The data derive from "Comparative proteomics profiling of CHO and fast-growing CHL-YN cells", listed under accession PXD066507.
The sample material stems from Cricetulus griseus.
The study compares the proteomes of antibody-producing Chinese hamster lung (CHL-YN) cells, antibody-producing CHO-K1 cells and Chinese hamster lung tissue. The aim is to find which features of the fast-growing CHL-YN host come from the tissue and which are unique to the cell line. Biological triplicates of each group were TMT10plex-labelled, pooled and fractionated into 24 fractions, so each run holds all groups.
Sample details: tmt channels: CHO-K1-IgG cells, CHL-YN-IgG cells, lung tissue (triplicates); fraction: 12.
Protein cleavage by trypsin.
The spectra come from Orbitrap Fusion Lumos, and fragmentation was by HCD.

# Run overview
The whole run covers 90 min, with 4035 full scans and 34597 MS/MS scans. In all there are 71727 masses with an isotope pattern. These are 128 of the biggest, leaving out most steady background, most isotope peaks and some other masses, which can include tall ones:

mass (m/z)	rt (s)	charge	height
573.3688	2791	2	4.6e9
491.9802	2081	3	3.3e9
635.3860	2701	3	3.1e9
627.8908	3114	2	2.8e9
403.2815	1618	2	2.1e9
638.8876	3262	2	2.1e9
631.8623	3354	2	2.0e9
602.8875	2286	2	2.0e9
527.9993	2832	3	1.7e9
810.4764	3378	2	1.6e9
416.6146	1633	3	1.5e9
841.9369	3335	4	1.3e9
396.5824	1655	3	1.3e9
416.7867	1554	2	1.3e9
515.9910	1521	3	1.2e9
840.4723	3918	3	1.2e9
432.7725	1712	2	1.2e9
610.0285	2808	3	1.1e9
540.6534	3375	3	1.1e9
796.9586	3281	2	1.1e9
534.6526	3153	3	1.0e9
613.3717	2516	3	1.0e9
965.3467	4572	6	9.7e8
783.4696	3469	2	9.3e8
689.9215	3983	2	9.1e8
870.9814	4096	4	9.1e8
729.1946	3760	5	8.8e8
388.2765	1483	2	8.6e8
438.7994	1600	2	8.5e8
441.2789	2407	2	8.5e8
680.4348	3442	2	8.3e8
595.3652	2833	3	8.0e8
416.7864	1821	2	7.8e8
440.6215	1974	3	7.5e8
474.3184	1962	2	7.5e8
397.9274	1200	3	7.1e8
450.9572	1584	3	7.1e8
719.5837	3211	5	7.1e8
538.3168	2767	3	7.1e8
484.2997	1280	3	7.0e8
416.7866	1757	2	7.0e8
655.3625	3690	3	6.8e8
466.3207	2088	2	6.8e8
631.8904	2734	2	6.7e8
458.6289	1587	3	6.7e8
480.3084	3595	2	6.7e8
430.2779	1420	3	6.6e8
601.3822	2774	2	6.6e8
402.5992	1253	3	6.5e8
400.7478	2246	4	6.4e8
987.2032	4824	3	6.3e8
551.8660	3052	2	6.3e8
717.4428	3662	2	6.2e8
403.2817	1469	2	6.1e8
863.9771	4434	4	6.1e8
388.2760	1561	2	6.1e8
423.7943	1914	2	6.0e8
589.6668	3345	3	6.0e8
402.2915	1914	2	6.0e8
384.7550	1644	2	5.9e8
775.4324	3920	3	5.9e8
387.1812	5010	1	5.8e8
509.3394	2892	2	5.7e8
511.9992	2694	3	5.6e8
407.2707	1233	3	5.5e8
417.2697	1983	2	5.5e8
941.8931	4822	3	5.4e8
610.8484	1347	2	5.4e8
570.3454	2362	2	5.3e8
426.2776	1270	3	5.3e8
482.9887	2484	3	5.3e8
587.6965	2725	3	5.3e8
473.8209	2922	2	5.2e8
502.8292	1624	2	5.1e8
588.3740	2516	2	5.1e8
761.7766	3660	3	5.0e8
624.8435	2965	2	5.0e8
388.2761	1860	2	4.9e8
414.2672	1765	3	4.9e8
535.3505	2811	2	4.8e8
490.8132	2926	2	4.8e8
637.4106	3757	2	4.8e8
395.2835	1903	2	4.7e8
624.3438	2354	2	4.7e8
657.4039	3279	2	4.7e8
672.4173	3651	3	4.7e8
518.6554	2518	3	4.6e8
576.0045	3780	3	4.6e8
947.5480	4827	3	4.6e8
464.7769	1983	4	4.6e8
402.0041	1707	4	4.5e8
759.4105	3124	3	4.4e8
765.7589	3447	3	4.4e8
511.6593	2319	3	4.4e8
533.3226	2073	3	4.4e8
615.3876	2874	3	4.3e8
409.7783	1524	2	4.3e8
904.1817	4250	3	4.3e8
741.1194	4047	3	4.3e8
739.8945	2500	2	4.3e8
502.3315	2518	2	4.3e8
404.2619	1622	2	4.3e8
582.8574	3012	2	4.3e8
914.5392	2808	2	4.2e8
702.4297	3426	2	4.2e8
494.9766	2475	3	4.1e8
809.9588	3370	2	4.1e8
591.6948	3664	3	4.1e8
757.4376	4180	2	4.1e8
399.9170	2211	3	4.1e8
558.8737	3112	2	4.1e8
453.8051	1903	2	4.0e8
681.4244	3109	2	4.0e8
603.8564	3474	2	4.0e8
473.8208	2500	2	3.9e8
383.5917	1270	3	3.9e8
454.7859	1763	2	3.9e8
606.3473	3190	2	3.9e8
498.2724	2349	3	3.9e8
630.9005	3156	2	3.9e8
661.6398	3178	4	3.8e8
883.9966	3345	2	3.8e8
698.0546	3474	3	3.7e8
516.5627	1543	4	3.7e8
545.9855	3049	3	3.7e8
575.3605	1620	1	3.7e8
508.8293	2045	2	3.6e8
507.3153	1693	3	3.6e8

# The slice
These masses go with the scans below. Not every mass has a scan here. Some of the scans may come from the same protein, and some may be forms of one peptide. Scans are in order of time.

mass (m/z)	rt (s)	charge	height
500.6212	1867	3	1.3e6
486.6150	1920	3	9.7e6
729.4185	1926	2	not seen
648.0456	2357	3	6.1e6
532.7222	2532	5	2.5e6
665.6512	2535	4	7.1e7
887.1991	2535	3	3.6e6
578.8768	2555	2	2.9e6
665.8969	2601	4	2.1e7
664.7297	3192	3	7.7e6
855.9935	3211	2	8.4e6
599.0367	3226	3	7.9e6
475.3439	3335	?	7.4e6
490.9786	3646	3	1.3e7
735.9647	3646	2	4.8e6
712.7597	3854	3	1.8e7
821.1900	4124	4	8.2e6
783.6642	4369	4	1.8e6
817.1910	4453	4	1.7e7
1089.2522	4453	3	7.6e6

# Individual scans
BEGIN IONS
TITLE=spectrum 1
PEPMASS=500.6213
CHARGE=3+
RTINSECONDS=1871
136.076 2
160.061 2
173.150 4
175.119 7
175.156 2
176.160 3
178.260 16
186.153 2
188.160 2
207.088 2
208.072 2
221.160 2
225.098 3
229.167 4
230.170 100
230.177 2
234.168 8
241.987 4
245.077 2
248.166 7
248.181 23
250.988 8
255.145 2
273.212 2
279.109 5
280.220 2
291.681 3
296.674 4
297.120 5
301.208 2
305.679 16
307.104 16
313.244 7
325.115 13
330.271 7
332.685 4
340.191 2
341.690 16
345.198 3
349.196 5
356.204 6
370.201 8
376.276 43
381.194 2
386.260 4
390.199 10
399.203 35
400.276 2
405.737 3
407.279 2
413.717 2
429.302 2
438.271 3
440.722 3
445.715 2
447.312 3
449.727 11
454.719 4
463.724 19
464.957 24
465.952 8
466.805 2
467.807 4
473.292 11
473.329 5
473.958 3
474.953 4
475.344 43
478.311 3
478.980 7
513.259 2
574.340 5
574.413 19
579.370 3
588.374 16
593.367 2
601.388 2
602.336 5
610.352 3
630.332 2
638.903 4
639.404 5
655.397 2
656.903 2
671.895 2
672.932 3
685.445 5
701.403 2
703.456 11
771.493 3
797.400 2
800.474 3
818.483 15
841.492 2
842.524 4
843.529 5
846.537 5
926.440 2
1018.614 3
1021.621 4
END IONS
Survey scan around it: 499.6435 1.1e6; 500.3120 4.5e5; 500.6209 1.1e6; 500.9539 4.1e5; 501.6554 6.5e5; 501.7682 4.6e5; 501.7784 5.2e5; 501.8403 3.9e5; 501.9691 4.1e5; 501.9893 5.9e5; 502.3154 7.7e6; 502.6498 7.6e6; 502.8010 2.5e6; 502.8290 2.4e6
Assigned peaks: 376.276 (y1); 475.344 (y2); 574.413 (y3); 703.456 (y4); 818.483 (y5); 341.690 (b3 2+); 797.400 (b4); 399.203 (b4 2+); 926.440 (b5); 463.724 (b5 2+); 513.259 (b6 2+); 685.445 (y4-H2O); 800.474 (y5-H2O); 332.685 (b3-H2O 2+); 390.199 (b4-H2O 2+); 454.719 (b5-H2O 2+); 230.170 (whole tag)
Interpretation: (+229.16)-SHK(+100.02)DEVVK(+229.16)
Conf.: highly likely

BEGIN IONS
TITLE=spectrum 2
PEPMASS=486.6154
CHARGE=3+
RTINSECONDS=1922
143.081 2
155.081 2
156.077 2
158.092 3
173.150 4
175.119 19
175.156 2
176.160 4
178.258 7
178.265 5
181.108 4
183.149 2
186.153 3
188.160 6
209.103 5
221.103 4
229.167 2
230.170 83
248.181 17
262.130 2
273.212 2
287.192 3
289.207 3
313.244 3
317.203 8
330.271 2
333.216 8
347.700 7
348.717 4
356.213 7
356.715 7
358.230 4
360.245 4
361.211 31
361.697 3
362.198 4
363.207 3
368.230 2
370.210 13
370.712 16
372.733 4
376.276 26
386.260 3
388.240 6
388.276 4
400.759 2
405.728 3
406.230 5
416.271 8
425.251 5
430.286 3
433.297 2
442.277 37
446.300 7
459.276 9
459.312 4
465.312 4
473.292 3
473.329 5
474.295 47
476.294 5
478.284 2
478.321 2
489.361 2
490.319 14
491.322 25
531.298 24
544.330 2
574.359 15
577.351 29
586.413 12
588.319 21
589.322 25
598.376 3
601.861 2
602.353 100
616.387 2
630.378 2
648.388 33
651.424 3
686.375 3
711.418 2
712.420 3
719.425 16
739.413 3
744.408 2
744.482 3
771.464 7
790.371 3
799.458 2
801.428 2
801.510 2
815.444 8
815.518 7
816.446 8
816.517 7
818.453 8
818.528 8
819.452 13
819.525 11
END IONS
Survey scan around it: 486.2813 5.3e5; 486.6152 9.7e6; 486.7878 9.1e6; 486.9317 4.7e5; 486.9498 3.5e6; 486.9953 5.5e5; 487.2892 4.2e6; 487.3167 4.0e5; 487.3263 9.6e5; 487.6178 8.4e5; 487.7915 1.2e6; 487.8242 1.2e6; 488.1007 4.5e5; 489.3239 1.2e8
Assigned peaks: 376.276 (y1); 490.319 (y2); 577.351 (y3); 648.388 (y4); 719.425 (y5); 361.211 (b1); 474.295 (b2); 602.353 (b3); 739.413 (b4); 370.210 (b4 2+); 405.728 (b5 2+); 473.292 (y2-NH3); 630.378 (y4-H2O); 361.697 (b4-NH3 2+); 333.216 (a1); 446.300 (a2); 574.359 (a3); 711.418 (a4); 230.170 (whole tag)
Interpretation: (+229.16)-MLQHAASNK(+229.16)
Conf.: almost certain

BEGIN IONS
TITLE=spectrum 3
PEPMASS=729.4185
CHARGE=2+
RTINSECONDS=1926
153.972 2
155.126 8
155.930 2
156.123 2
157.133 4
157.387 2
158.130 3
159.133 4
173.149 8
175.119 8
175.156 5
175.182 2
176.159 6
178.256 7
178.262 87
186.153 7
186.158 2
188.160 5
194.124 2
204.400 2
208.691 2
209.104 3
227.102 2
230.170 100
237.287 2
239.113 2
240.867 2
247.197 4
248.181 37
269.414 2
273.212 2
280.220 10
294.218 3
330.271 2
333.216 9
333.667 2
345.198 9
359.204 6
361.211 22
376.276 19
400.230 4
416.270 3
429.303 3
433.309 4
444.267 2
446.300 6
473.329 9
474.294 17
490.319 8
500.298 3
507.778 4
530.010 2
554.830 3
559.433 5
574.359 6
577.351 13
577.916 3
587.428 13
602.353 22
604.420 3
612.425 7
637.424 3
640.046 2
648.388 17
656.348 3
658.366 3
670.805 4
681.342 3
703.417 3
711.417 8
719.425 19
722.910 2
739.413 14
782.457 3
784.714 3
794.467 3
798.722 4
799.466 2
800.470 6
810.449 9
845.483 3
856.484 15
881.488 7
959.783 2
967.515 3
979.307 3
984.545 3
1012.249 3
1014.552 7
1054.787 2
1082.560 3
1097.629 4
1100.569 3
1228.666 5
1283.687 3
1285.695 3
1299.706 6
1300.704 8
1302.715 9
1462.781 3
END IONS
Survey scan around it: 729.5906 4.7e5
Same neutral mass as scan 2, in a different charge state and at about the same time. Recurring here: scan 2's b2, b3, b4, y1, y2, y3, y4 and y5.
Assigned peaks: 376.276 (y1); 490.319 (y2); 577.351 (y3); 648.388 (y4); 719.425 (y5); 856.484 (y6); 984.545 (y7); 1097.629 (y8); 361.211 (b1); 474.294 (b2); 602.353 (b3); 739.413 (b4); 810.449 (b5); 881.488 (b6); 1082.560 (b8); 967.515 (y7-NH3); 333.216 (a1); 446.300 (a2); 574.359 (a3); 711.417 (a4); 782.457 (a5); 230.170 (whole tag)
Interpretation: (+229.16)-MLQHAASNK(+229.16)
Conf.: almost certain

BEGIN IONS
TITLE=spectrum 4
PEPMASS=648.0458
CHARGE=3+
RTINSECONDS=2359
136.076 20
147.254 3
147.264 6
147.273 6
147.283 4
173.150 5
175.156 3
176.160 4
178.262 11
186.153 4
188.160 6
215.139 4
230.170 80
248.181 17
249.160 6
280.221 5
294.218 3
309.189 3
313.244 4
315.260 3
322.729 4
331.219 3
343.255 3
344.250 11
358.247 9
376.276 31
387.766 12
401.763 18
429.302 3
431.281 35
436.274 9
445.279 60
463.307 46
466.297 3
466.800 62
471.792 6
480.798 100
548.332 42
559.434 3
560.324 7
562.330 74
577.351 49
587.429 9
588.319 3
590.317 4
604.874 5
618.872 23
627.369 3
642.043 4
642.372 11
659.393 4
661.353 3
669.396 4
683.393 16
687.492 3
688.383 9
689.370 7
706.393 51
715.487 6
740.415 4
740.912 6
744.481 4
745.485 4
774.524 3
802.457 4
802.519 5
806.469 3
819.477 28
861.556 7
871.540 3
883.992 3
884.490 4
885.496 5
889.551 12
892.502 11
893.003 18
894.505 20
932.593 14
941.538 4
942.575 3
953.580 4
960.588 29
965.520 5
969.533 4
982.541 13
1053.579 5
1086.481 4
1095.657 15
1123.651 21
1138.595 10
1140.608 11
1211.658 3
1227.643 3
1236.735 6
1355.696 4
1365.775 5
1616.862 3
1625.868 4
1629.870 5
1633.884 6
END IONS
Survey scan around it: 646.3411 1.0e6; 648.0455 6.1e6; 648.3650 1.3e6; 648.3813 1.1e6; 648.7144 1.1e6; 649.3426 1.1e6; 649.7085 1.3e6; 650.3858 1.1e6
Assigned peaks: 376.276 (y1); 463.307 (y2); 577.351 (y3); 706.393 (y4); 819.477 (y5); 982.541 (y6); 1053.579 (y7); 1140.608 (y8); 1227.643 (y9); 1355.696 (y11); 587.429 (b1); 294.218 (b1 2+); 322.729 (b2 2+); 715.487 (b3); 358.247 (b3 2+); 802.519 (b4); 401.763 (b4 2+); 889.551 (b5); 445.279 (b5 2+); 960.588 (b6); 480.798 (b6 2+); 1123.651 (b7); 562.330 (b7 2+); 1236.735 (b8); 618.872 (b8 2+); 1365.775 (b9); 683.393 (b9 2+); 740.415 (b10 2+); 560.324 (y3-NH3); 688.383 (y4-H2O); 689.370 (y4-NH3); 802.457 (y5-NH3); 965.520 (y6-NH3); 871.540 (b5-H2O); 436.274 (b5-H2O 2+); 942.575 (b6-H2O); 471.792 (b6-H2O 2+); 559.434 (a1); 687.492 (a3); 774.524 (a4); 861.556 (a5); 932.593 (a6); 1095.657 (a7); 642.043 (precursor-H2O 3+); 642.372 (precursor-NH3 3+); 136.076 (immonium Y); 230.170 (whole tag); 740.912 (b10 2+ iso1)
Interpretation: (+229.16)-K(+229.16)GASSAYLENSK(+229.16)
Conf.: almost certain

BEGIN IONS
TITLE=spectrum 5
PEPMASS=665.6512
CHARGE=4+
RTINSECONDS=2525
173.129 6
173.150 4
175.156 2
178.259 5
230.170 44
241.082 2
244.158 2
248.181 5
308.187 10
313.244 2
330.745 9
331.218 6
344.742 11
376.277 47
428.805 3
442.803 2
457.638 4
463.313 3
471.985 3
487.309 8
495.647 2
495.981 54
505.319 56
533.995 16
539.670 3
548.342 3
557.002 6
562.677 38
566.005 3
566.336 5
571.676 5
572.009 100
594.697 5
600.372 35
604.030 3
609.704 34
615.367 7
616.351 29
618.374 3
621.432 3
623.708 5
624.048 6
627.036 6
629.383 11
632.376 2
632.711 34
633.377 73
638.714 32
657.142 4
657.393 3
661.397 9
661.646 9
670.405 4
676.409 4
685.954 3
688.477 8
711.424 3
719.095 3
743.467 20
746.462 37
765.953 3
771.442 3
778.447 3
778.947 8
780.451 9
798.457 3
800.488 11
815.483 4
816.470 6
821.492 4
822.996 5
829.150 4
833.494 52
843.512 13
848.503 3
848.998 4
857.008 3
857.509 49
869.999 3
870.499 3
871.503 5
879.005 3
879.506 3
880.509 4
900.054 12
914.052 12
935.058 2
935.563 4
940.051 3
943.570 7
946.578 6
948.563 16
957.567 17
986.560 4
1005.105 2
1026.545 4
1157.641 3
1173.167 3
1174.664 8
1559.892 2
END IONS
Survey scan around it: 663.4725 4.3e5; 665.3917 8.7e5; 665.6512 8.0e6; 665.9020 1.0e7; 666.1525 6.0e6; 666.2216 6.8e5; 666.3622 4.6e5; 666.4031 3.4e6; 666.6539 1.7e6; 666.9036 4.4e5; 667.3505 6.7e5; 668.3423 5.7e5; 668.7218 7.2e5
Assigned peaks: 376.277 (y1); 505.319 (y2); 633.377 (y3); 746.462 (y4); 833.494 (y5); 946.578 (y6); 1174.664 (y8); 986.560 (y13 2+); 331.218 (b1); 688.477 (b2); 344.742 (b2 2+); 442.803 (b4 2+); 621.432 (b5 2+); 685.954 (b6 2+); 457.638 (b6 3+); 743.467 (b7 2+); 495.981 (b7 3+); 800.488 (b8 2+); 533.995 (b8 3+); 857.509 (b9 2+); 572.009 (b9 3+); 914.052 (b10 2+); 609.704 (b10 3+); 957.567 (b11 2+); 638.714 (b11 3+); 676.409 (b12 3+); 719.095 (b13 3+); 487.309 (y2-H2O); 244.158 (y2-H2O 2+); 615.367 (y3-H2O); 616.351 (y3-NH3); 308.187 (y3-H2O 2+); 815.483 (y5-H2O); 816.470 (y5-NH3); 1157.641 (y8-NH3); 848.503 (b9-H2O 2+); 848.998 (b9-NH3 2+); 948.563 (b11-H2O 2+); 1005.105 (b12-H2O 2+); 661.397 (precursor-NH3 4+); 798.457 (internal PVK(+229.16)ED); 230.170 (whole tag); 661.646 (precursor-NH3 4+ iso1)
Interpretation: (+229.16)-TK(+229.16)PVK(+229.16)EDNNLSLQEK(+229.16)
Conf.: almost certain

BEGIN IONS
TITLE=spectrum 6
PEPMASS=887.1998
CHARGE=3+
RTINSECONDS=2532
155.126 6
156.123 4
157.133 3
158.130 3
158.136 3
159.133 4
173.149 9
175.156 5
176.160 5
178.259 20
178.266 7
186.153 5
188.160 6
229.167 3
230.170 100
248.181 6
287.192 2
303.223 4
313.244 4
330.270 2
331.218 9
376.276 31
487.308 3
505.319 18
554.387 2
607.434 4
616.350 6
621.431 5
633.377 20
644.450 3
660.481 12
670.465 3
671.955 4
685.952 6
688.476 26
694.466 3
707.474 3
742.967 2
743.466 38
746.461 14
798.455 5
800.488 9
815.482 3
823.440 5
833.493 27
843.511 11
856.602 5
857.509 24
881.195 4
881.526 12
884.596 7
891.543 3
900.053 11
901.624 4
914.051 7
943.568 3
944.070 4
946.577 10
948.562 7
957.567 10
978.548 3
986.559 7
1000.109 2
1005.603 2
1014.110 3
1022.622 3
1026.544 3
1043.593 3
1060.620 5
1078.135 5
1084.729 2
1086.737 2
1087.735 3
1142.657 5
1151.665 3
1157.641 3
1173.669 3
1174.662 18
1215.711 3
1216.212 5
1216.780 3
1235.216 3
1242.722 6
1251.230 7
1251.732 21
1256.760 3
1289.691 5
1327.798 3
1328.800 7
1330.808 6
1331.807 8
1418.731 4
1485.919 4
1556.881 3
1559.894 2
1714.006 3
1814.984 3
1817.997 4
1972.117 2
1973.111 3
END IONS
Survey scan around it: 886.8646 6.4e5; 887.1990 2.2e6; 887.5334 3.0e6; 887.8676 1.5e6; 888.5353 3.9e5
Same neutral mass as scan 5, in a different charge state and at about the same time. Recurring here: that scan's y1, y2, y3, y4, y5, y6, y8 and y13 2+.
Assigned peaks: 376.276 (y1); 505.319 (y2); 633.377 (y3); 746.461 (y4); 833.493 (y5); 946.577 (y6); 1060.620 (y7); 1174.662 (y8); 1289.691 (y9); 1418.731 (y10); 1972.117 (y13); 986.559 (y13 2+); 331.218 (b1); 688.476 (b2); 884.596 (b4); 621.431 (b5 2+); 685.952 (b6 2+); 1485.919 (b7); 743.466 (b7 2+); 800.488 (b8 2+); 1714.006 (b9); 857.509 (b9 2+); 914.051 (b10 2+); 957.567 (b11 2+); 1014.110 (b12 2+); 1078.135 (b13 2+); 1142.657 (b14 2+); 487.308 (y2-H2O); 616.350 (y3-NH3); 815.482 (y5-H2O); 1043.593 (y7-NH3); 1157.641 (y8-NH3); 670.465 (b2-H2O); 948.562 (b11-H2O 2+); 1005.603 (b12-NH3 2+); 303.223 (a1); 660.481 (a2); 856.602 (a4); 881.195 (precursor-H2O 3+); 881.526 (precursor-NH3 3+); 554.387 (internal K(+229.16)PV); 798.455 (internal PVK(+229.16)ED); 230.170 (whole tag); 1973.111 (y13 iso1)
Interpretation: (+229.16)-TK(+229.16)PVK(+229.16)EDNNLSLQEK(+229.16)
Conf.: almost certain

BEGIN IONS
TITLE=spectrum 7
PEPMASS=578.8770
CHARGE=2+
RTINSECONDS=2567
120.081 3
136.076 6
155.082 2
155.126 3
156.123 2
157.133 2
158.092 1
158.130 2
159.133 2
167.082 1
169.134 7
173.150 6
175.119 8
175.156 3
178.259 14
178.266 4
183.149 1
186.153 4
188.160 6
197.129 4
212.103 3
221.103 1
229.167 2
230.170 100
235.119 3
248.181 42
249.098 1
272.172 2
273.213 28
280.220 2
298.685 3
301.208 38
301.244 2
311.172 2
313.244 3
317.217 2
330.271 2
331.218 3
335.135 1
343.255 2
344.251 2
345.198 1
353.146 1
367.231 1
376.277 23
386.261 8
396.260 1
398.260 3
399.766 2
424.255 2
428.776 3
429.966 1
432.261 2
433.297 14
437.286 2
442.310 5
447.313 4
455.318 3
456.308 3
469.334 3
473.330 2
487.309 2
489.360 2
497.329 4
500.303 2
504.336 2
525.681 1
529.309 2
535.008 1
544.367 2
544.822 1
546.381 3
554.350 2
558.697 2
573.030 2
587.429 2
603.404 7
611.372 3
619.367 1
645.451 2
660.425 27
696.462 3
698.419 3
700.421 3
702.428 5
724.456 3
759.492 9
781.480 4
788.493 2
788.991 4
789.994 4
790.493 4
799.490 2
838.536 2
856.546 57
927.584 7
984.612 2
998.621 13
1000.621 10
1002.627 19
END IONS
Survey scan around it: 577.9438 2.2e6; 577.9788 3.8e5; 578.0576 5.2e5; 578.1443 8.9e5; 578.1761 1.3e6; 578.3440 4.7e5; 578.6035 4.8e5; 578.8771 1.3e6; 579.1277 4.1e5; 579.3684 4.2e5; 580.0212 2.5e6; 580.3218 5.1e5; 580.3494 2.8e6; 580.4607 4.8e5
Assigned peaks: 376.277 (y1); 433.297 (y2); 546.381 (y3); 603.404 (y4); 660.425 (y5); 759.492 (y6); 856.546 (y7); 428.776 (y7 2+); 301.208 (b1); 398.260 (b2); 497.329 (b3); 554.350 (b4); 611.372 (b5); 724.456 (b6); 781.480 (b7); 273.213 (a1); 469.334 (a3); 696.462 (a6); 311.172 (internal PVGG); 424.255 (internal PVGGL); 230.170 (whole tag)
Interpretation: (+229.16)-APVGGLGK(+229.16)
Conf.: almost certain

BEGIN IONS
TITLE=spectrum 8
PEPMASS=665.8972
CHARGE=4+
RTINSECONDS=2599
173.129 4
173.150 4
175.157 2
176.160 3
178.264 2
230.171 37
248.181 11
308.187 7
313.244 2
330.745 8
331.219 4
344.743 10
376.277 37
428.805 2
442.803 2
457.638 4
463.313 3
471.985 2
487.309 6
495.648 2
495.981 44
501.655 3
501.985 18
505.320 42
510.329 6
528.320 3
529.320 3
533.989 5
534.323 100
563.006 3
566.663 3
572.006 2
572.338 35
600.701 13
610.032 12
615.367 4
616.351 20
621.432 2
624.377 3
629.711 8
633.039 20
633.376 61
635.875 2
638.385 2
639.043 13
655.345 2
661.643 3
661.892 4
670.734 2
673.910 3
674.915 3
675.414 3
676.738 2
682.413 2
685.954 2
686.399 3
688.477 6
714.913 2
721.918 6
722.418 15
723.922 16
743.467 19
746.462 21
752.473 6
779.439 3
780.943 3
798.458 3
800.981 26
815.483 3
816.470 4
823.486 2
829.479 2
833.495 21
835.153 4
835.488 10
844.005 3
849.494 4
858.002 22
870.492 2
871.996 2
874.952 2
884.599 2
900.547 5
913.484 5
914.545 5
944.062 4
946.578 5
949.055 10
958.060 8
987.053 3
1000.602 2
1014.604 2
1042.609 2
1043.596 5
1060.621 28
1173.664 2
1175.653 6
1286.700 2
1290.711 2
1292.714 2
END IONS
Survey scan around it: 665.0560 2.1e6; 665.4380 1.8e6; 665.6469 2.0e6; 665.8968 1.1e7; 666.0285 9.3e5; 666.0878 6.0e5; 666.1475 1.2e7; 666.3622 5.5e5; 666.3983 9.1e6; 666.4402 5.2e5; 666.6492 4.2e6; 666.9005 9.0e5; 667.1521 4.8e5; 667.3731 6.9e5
Against scan 6, this peptide measures about 0.98 Da heavier. The peaks in common include scan 6's b7 2+, y1, y2, y3, y4, y5, y6 and y7. Moved by the same mass, divided by the ion's charge: that scan's b8 2+ to 800.981, b9 2+ to 858.002, b10 2+ to 914.545, b11 2+ to 958.060, b12 2+ to 1014.604.
Assigned peaks: 376.277 (y1); 505.320 (y2); 633.376 (y3); 746.462 (y4); 833.495 (y5); 946.578 (y6); 1060.621 (y7); 1175.653 (y8); 987.053 (y13 2+); 331.219 (b1); 688.477 (b2); 344.743 (b2 2+); 884.599 (b4); 442.803 (b4 2+); 621.432 (b5 2+); 685.954 (b6 2+); 457.638 (b6 3+); 743.467 (b7 2+); 495.981 (b7 3+); 800.981 (b8 2+); 534.323 (b8 3+); 858.002 (b9 2+); 572.338 (b9 3+); 914.545 (b10 2+); 610.032 (b10 3+); 958.060 (b11 2+); 639.043 (b11 3+); 1014.604 (b12 2+); 676.738 (b12 3+); 487.309 (y2-H2O); 615.367 (y3-H2O); 616.351 (y3-NH3); 308.187 (y3-H2O 2+); 815.483 (y5-H2O); 816.470 (y5-NH3); 1042.609 (y7-H2O); 1043.596 (y7-NH3); 849.494 (b9-NH3 2+); 949.055 (b11-H2O 2+); 661.643 (precursor-NH3 4+); 798.458 (internal PVK(+229.16)ED); 913.484 (internal PVK(+229.16)EDN(+0.98)); 230.171 (whole tag); 661.892 (precursor-NH3 4+ iso1)
Interpretation: (+229.16)-TK(+229.16)PVK(+229.16)EDN(+0.98)NLSLQEK(+229.16)
Conf.: almost certain

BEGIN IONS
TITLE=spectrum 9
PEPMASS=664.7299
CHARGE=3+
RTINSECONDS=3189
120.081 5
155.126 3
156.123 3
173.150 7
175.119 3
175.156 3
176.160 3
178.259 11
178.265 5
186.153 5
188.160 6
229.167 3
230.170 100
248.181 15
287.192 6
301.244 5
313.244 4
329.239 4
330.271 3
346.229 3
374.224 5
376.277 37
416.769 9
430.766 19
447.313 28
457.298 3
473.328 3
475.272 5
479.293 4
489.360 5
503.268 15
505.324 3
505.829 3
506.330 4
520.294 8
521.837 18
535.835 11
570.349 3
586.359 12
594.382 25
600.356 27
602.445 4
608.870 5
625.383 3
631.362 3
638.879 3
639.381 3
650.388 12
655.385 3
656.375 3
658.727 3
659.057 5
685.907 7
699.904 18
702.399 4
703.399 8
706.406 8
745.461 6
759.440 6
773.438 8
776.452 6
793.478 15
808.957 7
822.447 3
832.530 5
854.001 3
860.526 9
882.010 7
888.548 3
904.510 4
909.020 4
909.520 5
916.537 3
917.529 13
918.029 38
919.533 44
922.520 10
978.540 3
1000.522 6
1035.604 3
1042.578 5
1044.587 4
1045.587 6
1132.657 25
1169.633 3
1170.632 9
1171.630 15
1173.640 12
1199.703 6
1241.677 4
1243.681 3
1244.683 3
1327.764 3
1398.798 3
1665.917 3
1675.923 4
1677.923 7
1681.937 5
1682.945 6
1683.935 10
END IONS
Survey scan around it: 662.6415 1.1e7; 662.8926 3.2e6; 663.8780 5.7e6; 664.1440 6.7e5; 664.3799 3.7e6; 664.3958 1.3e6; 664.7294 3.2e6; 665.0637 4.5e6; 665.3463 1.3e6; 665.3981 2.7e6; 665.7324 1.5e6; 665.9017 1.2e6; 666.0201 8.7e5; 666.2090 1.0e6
Assigned peaks: 376.277 (y1); 447.313 (y2); 594.382 (y3); 793.478 (y5); 922.520 (y6); 1035.604 (y7); 1132.657 (y8); 745.461 (y9 2+); 287.192 (b1); 374.224 (b2); 503.268 (b3); 860.526 (b4); 430.766 (b4 2+); 479.293 (b5 2+); 535.835 (b6 2+); 1199.703 (b7); 600.356 (b7 2+); 1327.764 (b8); 1398.798 (b9); 699.904 (b9 2+); 773.438 (b10 2+); 808.957 (b11 2+); 776.452 (y5-NH3); 904.510 (y6-H2O); 655.385 (b8-H2O 2+); 346.229 (a2); 475.272 (a3); 832.530 (a4); 658.727 (precursor-H2O 3+); 659.057 (precursor-NH3 3+); 120.081 (immonium F); 230.170 (whole tag)
Interpretation: (+229.16)-GSEK(+229.16)PLEQAFAK(+229.16)
Conf.: almost certain

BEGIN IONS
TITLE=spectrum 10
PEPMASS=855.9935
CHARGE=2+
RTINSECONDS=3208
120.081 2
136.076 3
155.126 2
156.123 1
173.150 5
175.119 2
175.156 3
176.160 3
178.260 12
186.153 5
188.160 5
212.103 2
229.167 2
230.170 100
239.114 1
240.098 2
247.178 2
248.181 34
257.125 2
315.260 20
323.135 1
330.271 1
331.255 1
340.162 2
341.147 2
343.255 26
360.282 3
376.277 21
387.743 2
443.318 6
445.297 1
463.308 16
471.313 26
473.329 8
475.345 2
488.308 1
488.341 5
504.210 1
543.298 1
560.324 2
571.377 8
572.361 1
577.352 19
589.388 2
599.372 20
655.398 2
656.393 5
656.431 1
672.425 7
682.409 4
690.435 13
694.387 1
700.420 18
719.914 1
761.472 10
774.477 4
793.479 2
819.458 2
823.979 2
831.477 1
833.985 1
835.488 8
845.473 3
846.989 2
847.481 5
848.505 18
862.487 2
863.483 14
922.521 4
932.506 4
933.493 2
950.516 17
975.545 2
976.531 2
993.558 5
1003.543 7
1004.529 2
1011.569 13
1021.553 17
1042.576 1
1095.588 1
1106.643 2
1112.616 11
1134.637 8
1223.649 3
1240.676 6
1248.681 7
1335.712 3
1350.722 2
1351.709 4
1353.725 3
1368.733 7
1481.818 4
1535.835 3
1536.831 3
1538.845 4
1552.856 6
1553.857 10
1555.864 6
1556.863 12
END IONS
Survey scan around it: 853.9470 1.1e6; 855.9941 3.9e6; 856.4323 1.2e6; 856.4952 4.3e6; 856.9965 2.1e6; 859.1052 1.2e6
Assigned peaks: 376.277 (y1); 463.308 (y2); 577.352 (y3); 690.435 (y4); 761.472 (y5); 848.505 (y6); 1011.569 (y7); 1112.616 (y8); 1240.676 (y9); 1368.733 (y10); 343.255 (b1); 471.313 (b2); 599.372 (b3); 700.420 (b4); 863.483 (b5); 950.516 (b6); 1021.553 (b7); 1134.637 (b8); 1248.681 (b9); 1335.712 (b10); 445.297 (y2-H2O); 560.324 (y3-NH3); 672.425 (y4-H2O); 831.477 (y6-NH3); 993.558 (y7-H2O); 1095.588 (y8-NH3); 1223.649 (y9-NH3); 1350.722 (y10-H2O); 1351.709 (y10-NH3); 682.409 (b4-H2O); 845.473 (b5-H2O); 932.506 (b6-H2O); 933.493 (b6-NH3); 1003.543 (b7-H2O); 1004.529 (b7-NH3); 315.260 (a1); 443.318 (a2); 571.377 (a3); 835.488 (a5); 922.521 (a6); 1106.643 (a8); 846.989 (precursor-H2O 2+); 847.481 (precursor-NH3 2+); 257.125 (internal QQ); 136.076 (immonium Y); 230.170 (whole tag)
Interpretation: (+229.16)-LQQTYSALNSK(+229.16)
Conf.: almost certain

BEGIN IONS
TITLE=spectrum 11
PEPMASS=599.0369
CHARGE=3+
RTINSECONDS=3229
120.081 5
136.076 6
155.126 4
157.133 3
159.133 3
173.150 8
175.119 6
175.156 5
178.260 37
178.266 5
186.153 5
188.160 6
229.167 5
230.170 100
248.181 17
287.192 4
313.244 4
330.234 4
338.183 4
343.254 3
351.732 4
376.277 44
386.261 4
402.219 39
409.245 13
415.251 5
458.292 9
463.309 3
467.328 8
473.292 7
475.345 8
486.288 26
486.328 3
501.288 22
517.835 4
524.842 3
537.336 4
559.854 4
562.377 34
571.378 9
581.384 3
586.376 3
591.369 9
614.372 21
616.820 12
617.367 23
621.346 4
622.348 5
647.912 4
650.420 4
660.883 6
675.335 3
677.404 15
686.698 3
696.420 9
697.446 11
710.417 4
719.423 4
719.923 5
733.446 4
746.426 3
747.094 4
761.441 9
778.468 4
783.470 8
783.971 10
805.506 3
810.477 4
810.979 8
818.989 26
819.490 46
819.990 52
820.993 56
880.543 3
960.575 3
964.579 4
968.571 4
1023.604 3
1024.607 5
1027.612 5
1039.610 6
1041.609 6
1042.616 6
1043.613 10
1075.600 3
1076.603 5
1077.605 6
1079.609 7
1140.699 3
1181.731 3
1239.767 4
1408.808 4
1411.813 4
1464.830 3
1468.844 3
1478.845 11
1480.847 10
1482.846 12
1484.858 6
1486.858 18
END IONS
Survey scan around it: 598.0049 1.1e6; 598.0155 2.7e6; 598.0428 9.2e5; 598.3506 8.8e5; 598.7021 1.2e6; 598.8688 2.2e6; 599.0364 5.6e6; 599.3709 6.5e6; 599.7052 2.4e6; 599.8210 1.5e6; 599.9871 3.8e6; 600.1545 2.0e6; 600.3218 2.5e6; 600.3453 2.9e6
Assigned peaks: 376.277 (y1); 475.345 (y2); 562.377 (y3); 677.404 (y4); 517.835 (y5 2+); 1181.731 (y6); 591.369 (y6 2+); 647.912 (y7 2+); 697.446 (y8 2+); 287.192 (b1); 402.219 (b2); 501.288 (b3); 614.372 (b4); 761.441 (b5); 559.854 (b6 2+); 617.367 (b7 2+); 660.883 (b8 2+); 710.417 (b9 2+); 473.292 (a3); 586.376 (a4); 733.446 (a5); 120.081 (immonium F); 230.170 (whole tag)
Interpretation: (+229.16)-GDVIFK(+229.16)DSVK(+229.16)
Conf.: almost certain

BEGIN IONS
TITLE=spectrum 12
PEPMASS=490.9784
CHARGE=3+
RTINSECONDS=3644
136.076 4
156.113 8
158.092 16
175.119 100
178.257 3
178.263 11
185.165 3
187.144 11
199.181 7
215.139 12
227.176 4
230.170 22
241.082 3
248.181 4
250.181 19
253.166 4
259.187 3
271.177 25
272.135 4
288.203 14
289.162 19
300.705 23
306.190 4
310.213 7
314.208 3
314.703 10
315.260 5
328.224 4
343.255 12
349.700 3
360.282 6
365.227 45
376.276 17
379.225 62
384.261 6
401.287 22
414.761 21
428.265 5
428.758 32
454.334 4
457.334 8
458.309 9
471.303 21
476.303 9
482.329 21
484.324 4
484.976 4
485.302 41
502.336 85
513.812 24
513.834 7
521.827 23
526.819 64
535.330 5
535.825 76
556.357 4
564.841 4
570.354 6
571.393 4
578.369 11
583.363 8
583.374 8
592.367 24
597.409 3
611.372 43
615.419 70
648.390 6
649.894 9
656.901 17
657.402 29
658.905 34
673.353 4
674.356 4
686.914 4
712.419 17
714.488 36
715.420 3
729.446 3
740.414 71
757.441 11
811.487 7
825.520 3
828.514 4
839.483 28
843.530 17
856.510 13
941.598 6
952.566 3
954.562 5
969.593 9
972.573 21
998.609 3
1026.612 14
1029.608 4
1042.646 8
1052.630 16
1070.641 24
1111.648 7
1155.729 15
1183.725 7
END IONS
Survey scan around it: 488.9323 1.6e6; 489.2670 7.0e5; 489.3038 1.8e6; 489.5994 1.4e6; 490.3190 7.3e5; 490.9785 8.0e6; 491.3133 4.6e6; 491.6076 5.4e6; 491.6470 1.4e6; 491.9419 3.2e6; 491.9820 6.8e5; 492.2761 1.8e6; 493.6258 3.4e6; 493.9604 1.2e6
Assigned peaks: 175.119 (y1); 288.203 (y2); 401.287 (y3); 502.336 (y4); 615.419 (y5); 714.488 (y6); 843.530 (y7); 972.573 (y8); 564.841 (y9 2+); 343.255 (b1); 250.181 (b2 2+); 314.703 (b3 2+); 757.441 (b4); 379.225 (b4 2+); 856.510 (b5); 428.758 (b5 2+); 969.593 (b6); 485.302 (b6 2+); 1070.641 (b7); 535.825 (b7 2+); 1183.725 (b8); 592.367 (b8 2+); 158.092 (y1-NH3); 271.177 (y2-NH3); 384.261 (y3-NH3); 484.324 (y4-H2O); 597.409 (y5-H2O); 825.520 (y7-H2O); 954.562 (y8-H2O); 1111.648 (y9-NH3); 482.329 (b2-NH3); 611.372 (b3-NH3); 306.190 (b3-NH3 2+); 740.414 (b4-NH3); 839.483 (b5-NH3); 952.566 (b6-NH3); 1052.630 (b7-H2O); 526.819 (b7-H2O 2+); 583.363 (b8-H2O 2+); 315.260 (a1); 729.446 (a4); 828.514 (a5); 941.598 (a6); 1042.646 (a7); 1155.729 (a8); 484.976 (precursor-H2O 3+); 187.144 (internal IT-CO); 199.181 (internal LI-CO); 215.139 (internal IT); 227.176 (internal LI); 310.213 (internal ITL-H2O); 314.208 (internal VIT); 328.224 (internal ITL); 230.170 (whole tag)
Interpretation: (+229.16)-LREEVITLIR
Conf.: almost certain

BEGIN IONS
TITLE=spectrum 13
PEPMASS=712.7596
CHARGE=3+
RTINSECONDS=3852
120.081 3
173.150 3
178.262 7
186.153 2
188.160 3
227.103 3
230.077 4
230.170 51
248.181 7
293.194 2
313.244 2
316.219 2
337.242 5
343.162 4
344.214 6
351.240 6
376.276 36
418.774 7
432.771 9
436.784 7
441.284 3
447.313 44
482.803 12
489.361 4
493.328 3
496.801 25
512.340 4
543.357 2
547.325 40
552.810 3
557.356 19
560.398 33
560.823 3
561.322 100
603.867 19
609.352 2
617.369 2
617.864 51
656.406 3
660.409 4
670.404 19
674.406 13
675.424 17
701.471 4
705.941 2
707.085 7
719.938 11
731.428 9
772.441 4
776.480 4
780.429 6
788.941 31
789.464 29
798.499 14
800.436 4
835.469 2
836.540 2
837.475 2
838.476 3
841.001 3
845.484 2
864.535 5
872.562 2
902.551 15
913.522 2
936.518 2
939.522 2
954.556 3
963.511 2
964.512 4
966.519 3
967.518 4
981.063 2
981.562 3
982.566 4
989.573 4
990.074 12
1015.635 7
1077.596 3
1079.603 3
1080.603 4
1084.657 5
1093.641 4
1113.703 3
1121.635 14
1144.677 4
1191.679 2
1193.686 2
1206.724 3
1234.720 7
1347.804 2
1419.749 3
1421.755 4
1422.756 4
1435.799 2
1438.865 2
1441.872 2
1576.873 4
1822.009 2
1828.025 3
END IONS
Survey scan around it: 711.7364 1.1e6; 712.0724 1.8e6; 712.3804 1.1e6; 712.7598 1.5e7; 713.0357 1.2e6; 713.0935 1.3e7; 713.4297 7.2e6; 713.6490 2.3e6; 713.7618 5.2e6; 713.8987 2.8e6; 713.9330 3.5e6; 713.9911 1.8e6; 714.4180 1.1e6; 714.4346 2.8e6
Assigned peaks: 376.276 (y1); 447.313 (y2); 560.398 (y3); 675.424 (y4); 789.464 (y5); 902.551 (y6); 1015.635 (y7); 1144.677 (y8); 1435.799 (y10); 344.214 (b1); 701.471 (b2); 351.240 (b2 2+); 864.535 (b3); 432.771 (b3 2+); 496.801 (b4 2+); 1121.635 (b5); 561.322 (b5 2+); 1234.720 (b6); 617.864 (b6 2+); 1347.804 (b7); 674.406 (b7 2+); 731.428 (b8 2+); 1576.873 (b9); 788.941 (b9 2+); 845.484 (b10 2+); 772.441 (y5-NH3); 552.810 (b5-NH3 2+); 609.352 (b6-NH3 2+); 780.429 (b9-NH3 2+); 316.219 (a1); 836.540 (a3); 1093.641 (a5); 1206.724 (a6); 707.085 (precursor-NH3 3+); 230.077 (internal ND); 343.162 (internal IND); 230.170 (whole tag)
Interpretation: (+229.16)-NK(+229.16)YQELINDIAK(+229.16)
Conf.: almost certain

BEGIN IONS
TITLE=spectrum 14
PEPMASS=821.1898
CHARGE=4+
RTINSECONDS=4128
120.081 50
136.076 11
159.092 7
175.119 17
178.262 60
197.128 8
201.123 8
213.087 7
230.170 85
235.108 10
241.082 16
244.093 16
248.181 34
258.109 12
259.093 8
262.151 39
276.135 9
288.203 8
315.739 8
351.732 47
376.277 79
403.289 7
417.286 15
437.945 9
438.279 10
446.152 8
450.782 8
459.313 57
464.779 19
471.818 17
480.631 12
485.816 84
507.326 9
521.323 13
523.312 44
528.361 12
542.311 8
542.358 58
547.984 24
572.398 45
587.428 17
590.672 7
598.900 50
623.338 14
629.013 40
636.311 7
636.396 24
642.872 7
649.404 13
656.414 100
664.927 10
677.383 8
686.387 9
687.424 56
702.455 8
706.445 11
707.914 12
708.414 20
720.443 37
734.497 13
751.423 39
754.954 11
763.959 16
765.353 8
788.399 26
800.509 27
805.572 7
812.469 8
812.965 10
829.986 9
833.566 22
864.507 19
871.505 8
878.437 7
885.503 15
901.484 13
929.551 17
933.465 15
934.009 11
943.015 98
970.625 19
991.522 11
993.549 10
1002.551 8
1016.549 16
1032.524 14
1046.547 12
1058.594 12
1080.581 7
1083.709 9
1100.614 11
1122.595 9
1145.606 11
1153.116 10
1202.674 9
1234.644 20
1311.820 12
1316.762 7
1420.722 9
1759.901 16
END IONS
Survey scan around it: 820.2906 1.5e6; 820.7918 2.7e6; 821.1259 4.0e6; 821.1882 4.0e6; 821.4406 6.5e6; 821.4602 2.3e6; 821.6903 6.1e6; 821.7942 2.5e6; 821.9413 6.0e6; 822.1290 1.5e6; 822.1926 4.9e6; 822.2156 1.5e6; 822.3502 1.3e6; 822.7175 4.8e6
Assigned peaks: 376.277 (y1); 523.312 (y2); 636.396 (y3); 751.423 (y4); 864.507 (y5); 993.549 (y6); 1122.595 (y7); 587.428 (b1); 734.497 (b2); 833.566 (b3); 417.286 (b3 2+); 970.625 (b4); 485.816 (b4 2+); 1083.709 (b5); 542.358 (b5 2+); 598.900 (b6 2+); 1311.820 (b7); 656.414 (b7 2+); 437.945 (b7 3+); 720.443 (b8 2+); 480.631 (b8 3+); 763.959 (b9 2+); 547.984 (b10 3+); 885.503 (b11 2+); 590.672 (b11 3+); 943.015 (b12 2+); 629.013 (b12 3+); 1016.549 (b13 2+); 1080.581 (b14 2+); 459.313 (y2-CH4SO); 572.398 (y3-CH4SO); 687.424 (y4-CH4SO); 800.509 (y5-CH4SO); 929.551 (y6-CH4SO); 1058.594 (y7-CH4SO); 754.954 (b9-H2O 2+); 812.469 (b10-H2O 2+); 812.965 (b10-NH3 2+); 934.009 (b12-H2O 2+); 805.572 (a3); 241.082 (internal EE-H2O); 244.093 (internal DQ); 258.109 (internal QE); 259.093 (internal EE); 276.135 (internal FQ); 446.152 (internal DQSD); 120.081 (immonium F); 230.170 (whole tag); 438.279 (b7 3+ iso1)
Interpretation: (+229.16)-K(+229.16)FVHLLDQSDQDFQEELDLM(+15.99)K(+229.16)
Conf.: almost certain
Likely co-fragmented peptide: (+229.16)-K(+229.16)DPELWGSVLLESNPYR, charge 3, m/z 821.12; its peaks: 175.119 (y1); 636.311 (y5); 702.455 (b2); 765.353 (y6); 878.437 (y7); 991.522 (y8); 1234.644 (y11); 1420.722 (y12); 1759.901 (y15)

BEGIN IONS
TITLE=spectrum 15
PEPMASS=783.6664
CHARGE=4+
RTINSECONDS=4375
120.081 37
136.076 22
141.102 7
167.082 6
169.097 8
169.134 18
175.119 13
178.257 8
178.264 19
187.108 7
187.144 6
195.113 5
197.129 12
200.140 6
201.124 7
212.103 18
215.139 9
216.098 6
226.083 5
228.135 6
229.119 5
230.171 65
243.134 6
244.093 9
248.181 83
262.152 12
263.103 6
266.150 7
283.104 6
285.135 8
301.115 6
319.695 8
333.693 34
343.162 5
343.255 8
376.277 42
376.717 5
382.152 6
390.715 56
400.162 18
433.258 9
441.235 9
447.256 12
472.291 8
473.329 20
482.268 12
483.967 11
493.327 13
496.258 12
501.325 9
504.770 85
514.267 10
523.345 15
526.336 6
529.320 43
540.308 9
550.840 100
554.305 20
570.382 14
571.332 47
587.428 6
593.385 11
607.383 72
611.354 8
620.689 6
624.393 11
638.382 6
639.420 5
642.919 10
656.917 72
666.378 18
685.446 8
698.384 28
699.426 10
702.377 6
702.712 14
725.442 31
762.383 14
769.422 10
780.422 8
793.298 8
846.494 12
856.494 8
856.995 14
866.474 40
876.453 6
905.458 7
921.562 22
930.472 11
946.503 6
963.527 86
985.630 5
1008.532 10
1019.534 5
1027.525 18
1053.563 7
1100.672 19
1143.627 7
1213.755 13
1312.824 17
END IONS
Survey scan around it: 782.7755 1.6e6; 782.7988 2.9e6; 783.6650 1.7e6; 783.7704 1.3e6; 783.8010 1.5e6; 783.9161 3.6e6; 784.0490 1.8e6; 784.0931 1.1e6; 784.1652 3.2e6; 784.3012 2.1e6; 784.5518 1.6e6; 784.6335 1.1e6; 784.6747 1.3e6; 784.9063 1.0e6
Assigned peaks: 175.119 (y1); 762.383 (y6); 930.472 (y8); 1027.525 (y9); 514.267 (y9 2+); 587.428 (b1); 493.327 (b5 2+); 1100.672 (b6); 550.840 (b6 2+); 1213.755 (b7); 607.383 (b7 2+); 1312.824 (b8); 656.917 (b8 2+); 725.442 (b9 2+); 483.967 (b9 3+); 856.494 (b11 2+); 571.332 (b11 3+); 702.377 (b14 3+); 472.291 (y4-CH4SO); 698.384 (y6-CH4SO); 769.422 (y7-CH4SO); 866.474 (y8-CH4SO); 963.527 (y9-CH4SO); 482.268 (y9-CH4SO 2+); 266.150 (internal PPA); 400.162 (internal HFD); 441.235 (internal PETL); 120.081 (immonium F); 230.171 (whole tag); 702.712 (b14 3+ iso1); 856.995 (b11 2+ iso1)
Interpretation: (+229.16)-K(+229.16)LGIDDLVHFDFMDPPAPETLM(+15.99)R
Conf.: almost certain

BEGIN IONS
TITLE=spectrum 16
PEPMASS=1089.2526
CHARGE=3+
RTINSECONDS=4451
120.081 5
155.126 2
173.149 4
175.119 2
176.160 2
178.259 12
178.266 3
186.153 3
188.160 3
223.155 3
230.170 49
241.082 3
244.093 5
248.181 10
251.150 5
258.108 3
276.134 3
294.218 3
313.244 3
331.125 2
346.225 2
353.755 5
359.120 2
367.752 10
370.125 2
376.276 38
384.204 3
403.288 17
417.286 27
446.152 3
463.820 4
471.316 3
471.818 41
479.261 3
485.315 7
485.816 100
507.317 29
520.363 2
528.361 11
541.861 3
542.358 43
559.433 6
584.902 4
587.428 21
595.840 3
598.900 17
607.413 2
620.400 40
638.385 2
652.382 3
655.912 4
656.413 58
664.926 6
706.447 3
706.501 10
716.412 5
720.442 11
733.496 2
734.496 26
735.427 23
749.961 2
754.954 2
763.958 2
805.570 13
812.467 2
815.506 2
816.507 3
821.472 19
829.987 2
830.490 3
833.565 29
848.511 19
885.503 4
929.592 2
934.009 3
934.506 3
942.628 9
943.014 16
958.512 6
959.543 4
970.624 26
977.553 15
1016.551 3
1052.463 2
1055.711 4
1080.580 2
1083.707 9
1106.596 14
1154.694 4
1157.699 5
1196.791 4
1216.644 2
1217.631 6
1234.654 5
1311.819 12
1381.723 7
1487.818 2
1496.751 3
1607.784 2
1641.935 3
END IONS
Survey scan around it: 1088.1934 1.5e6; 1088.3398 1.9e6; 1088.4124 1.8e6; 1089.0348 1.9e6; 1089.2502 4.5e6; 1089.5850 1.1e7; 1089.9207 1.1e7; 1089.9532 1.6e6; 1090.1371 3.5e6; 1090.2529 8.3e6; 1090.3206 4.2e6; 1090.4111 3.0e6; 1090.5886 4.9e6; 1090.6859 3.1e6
Against scan 14, the neutral mass is about 15.99 Da lighter. Recurring here: that scan's b7 2+, b8 2+, b9 2+, b11 2+, b12 2+, b13 2+, b14 2+ and y1. Shifted by that mass: that scan's y2 to 507.317, y3 to 620.400, y4 to 735.427, y5 to 848.511, y6 to 977.553.
Assigned peaks: 376.276 (y1); 507.317 (y2); 620.400 (y3); 735.427 (y4); 848.511 (y5); 977.553 (y6); 1106.596 (y7); 1234.654 (y8); 1381.723 (y9); 1496.751 (y10); 587.428 (b1); 294.218 (b1 2+); 734.496 (b2); 367.752 (b2 2+); 833.565 (b3); 417.286 (b3 2+); 970.624 (b4); 485.816 (b4 2+); 1083.707 (b5); 542.358 (b5 2+); 1196.791 (b6); 598.900 (b6 2+); 1311.819 (b7); 656.413 (b7 2+); 720.442 (b8 2+); 763.958 (b9 2+); 1641.935 (b10); 821.472 (b10 2+); 885.503 (b11 2+); 943.014 (b12 2+); 1016.551 (b13 2+); 1080.580 (b14 2+); 959.543 (y6-H2O); 1216.644 (y8-H2O); 1217.631 (y8-NH3); 1607.784 (y11-NH3); 754.954 (b9-H2O 2+); 812.467 (b10-H2O 2+); 934.009 (b12-H2O 2+); 934.506 (b12-NH3 2+); 559.433 (a1); 706.501 (a2); 805.570 (a3); 942.628 (a4); 1055.711 (a5); 223.155 (internal HL-CO); 244.093 (internal DQ); 251.150 (internal HL); 258.108 (internal QE); 276.134 (internal FQ); 331.125 (internal DQS); 359.120 (internal DQD); 384.204 (internal FVH); 446.152 (internal DQSD); 479.261 (internal HLLD); 120.081 (immonium F); 230.170 (whole tag)
Interpretation: (+229.16)-K(+229.16)FVHLLDQSDQDFQEELDLMK(+229.16)
Conf.: almost certain

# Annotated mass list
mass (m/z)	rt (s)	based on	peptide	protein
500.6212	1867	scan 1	(+229.16)-SHK(+100.02)DEVVK(+229.16)	Iqgap1
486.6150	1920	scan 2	(+229.16)-MLQHAASNK(+229.16)	Iqgap1
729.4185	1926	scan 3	(+229.16)-MLQHAASNK(+229.16)	Iqgap1
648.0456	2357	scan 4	(+229.16)-K(+229.16)GASSAYLENSK(+229.16)	Ube3a
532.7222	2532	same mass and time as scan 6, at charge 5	(+229.16)-TK(+229.16)PVK(+229.16)EDNNLSLQEK(+229.16)	Iqgap1
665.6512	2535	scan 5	(+229.16)-TK(+229.16)PVK(+229.16)EDNNLSLQEK(+229.16)	Iqgap1
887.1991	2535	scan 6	(+229.16)-TK(+229.16)PVK(+229.16)EDNNLSLQEK(+229.16)	Iqgap1
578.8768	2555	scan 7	(+229.16)-APVGGLGK(+229.16)	Ube3a
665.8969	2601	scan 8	(+229.16)-TK(+229.16)PVK(+229.16)EDN(+0.98)NLSLQEK(+229.16)	Iqgap1
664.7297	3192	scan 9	(+229.16)-GSEK(+229.16)PLEQAFAK(+229.16)	Sacm1l
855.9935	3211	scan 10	(+229.16)-LQQTYSALNSK(+229.16)	Iqgap1
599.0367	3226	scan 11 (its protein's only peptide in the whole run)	(+229.16)-GDVIFK(+229.16)DSVK(+229.16)	Small ribosomal subunit protein mS25 (G3GS24) (rests on one peptide)
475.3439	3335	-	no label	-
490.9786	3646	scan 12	(+229.16)-LREEVITLIR	Iqgap1
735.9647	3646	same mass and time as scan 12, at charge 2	(+229.16)-LREEVITLIR	Iqgap1
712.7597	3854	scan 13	(+229.16)-NK(+229.16)YQELINDIAK(+229.16)	Iqgap1
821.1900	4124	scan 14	(+229.16)-K(+229.16)FVHLLDQSDQDFQEELDLM(+15.99)K(+229.16)	Iqgap1
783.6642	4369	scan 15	(+229.16)-K(+229.16)LGIDDLVHFDFMDPPAPETLM(+15.99)R	Dhx15
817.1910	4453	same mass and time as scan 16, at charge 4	(+229.16)-K(+229.16)FVHLLDQSDQDFQEELDLMK(+229.16)	Iqgap1
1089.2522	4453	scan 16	(+229.16)-K(+229.16)FVHLLDQSDQDFQEELDLMK(+229.16)	Iqgap1

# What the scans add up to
- Scans 1, 2, 3, 5, 6, 8, 10, 12, 13, 14 and 16: 7 peptides of Ras GTPase-activating-like protein IQGAP1 (Iqgap1, A0A8C2MPD4). These scans cover residues 804-811, 871-901, 1231-1239, 1441-1455, 1476-1487 and 1506-1516 of its 1657 residues.
- Scans 4 and 7: 2 peptides of Ubiquitin-protein ligase E3A (Ube3a, A0A9J7FMM9). These scans cover residues 105-116 and 852-859 of its 912 residues.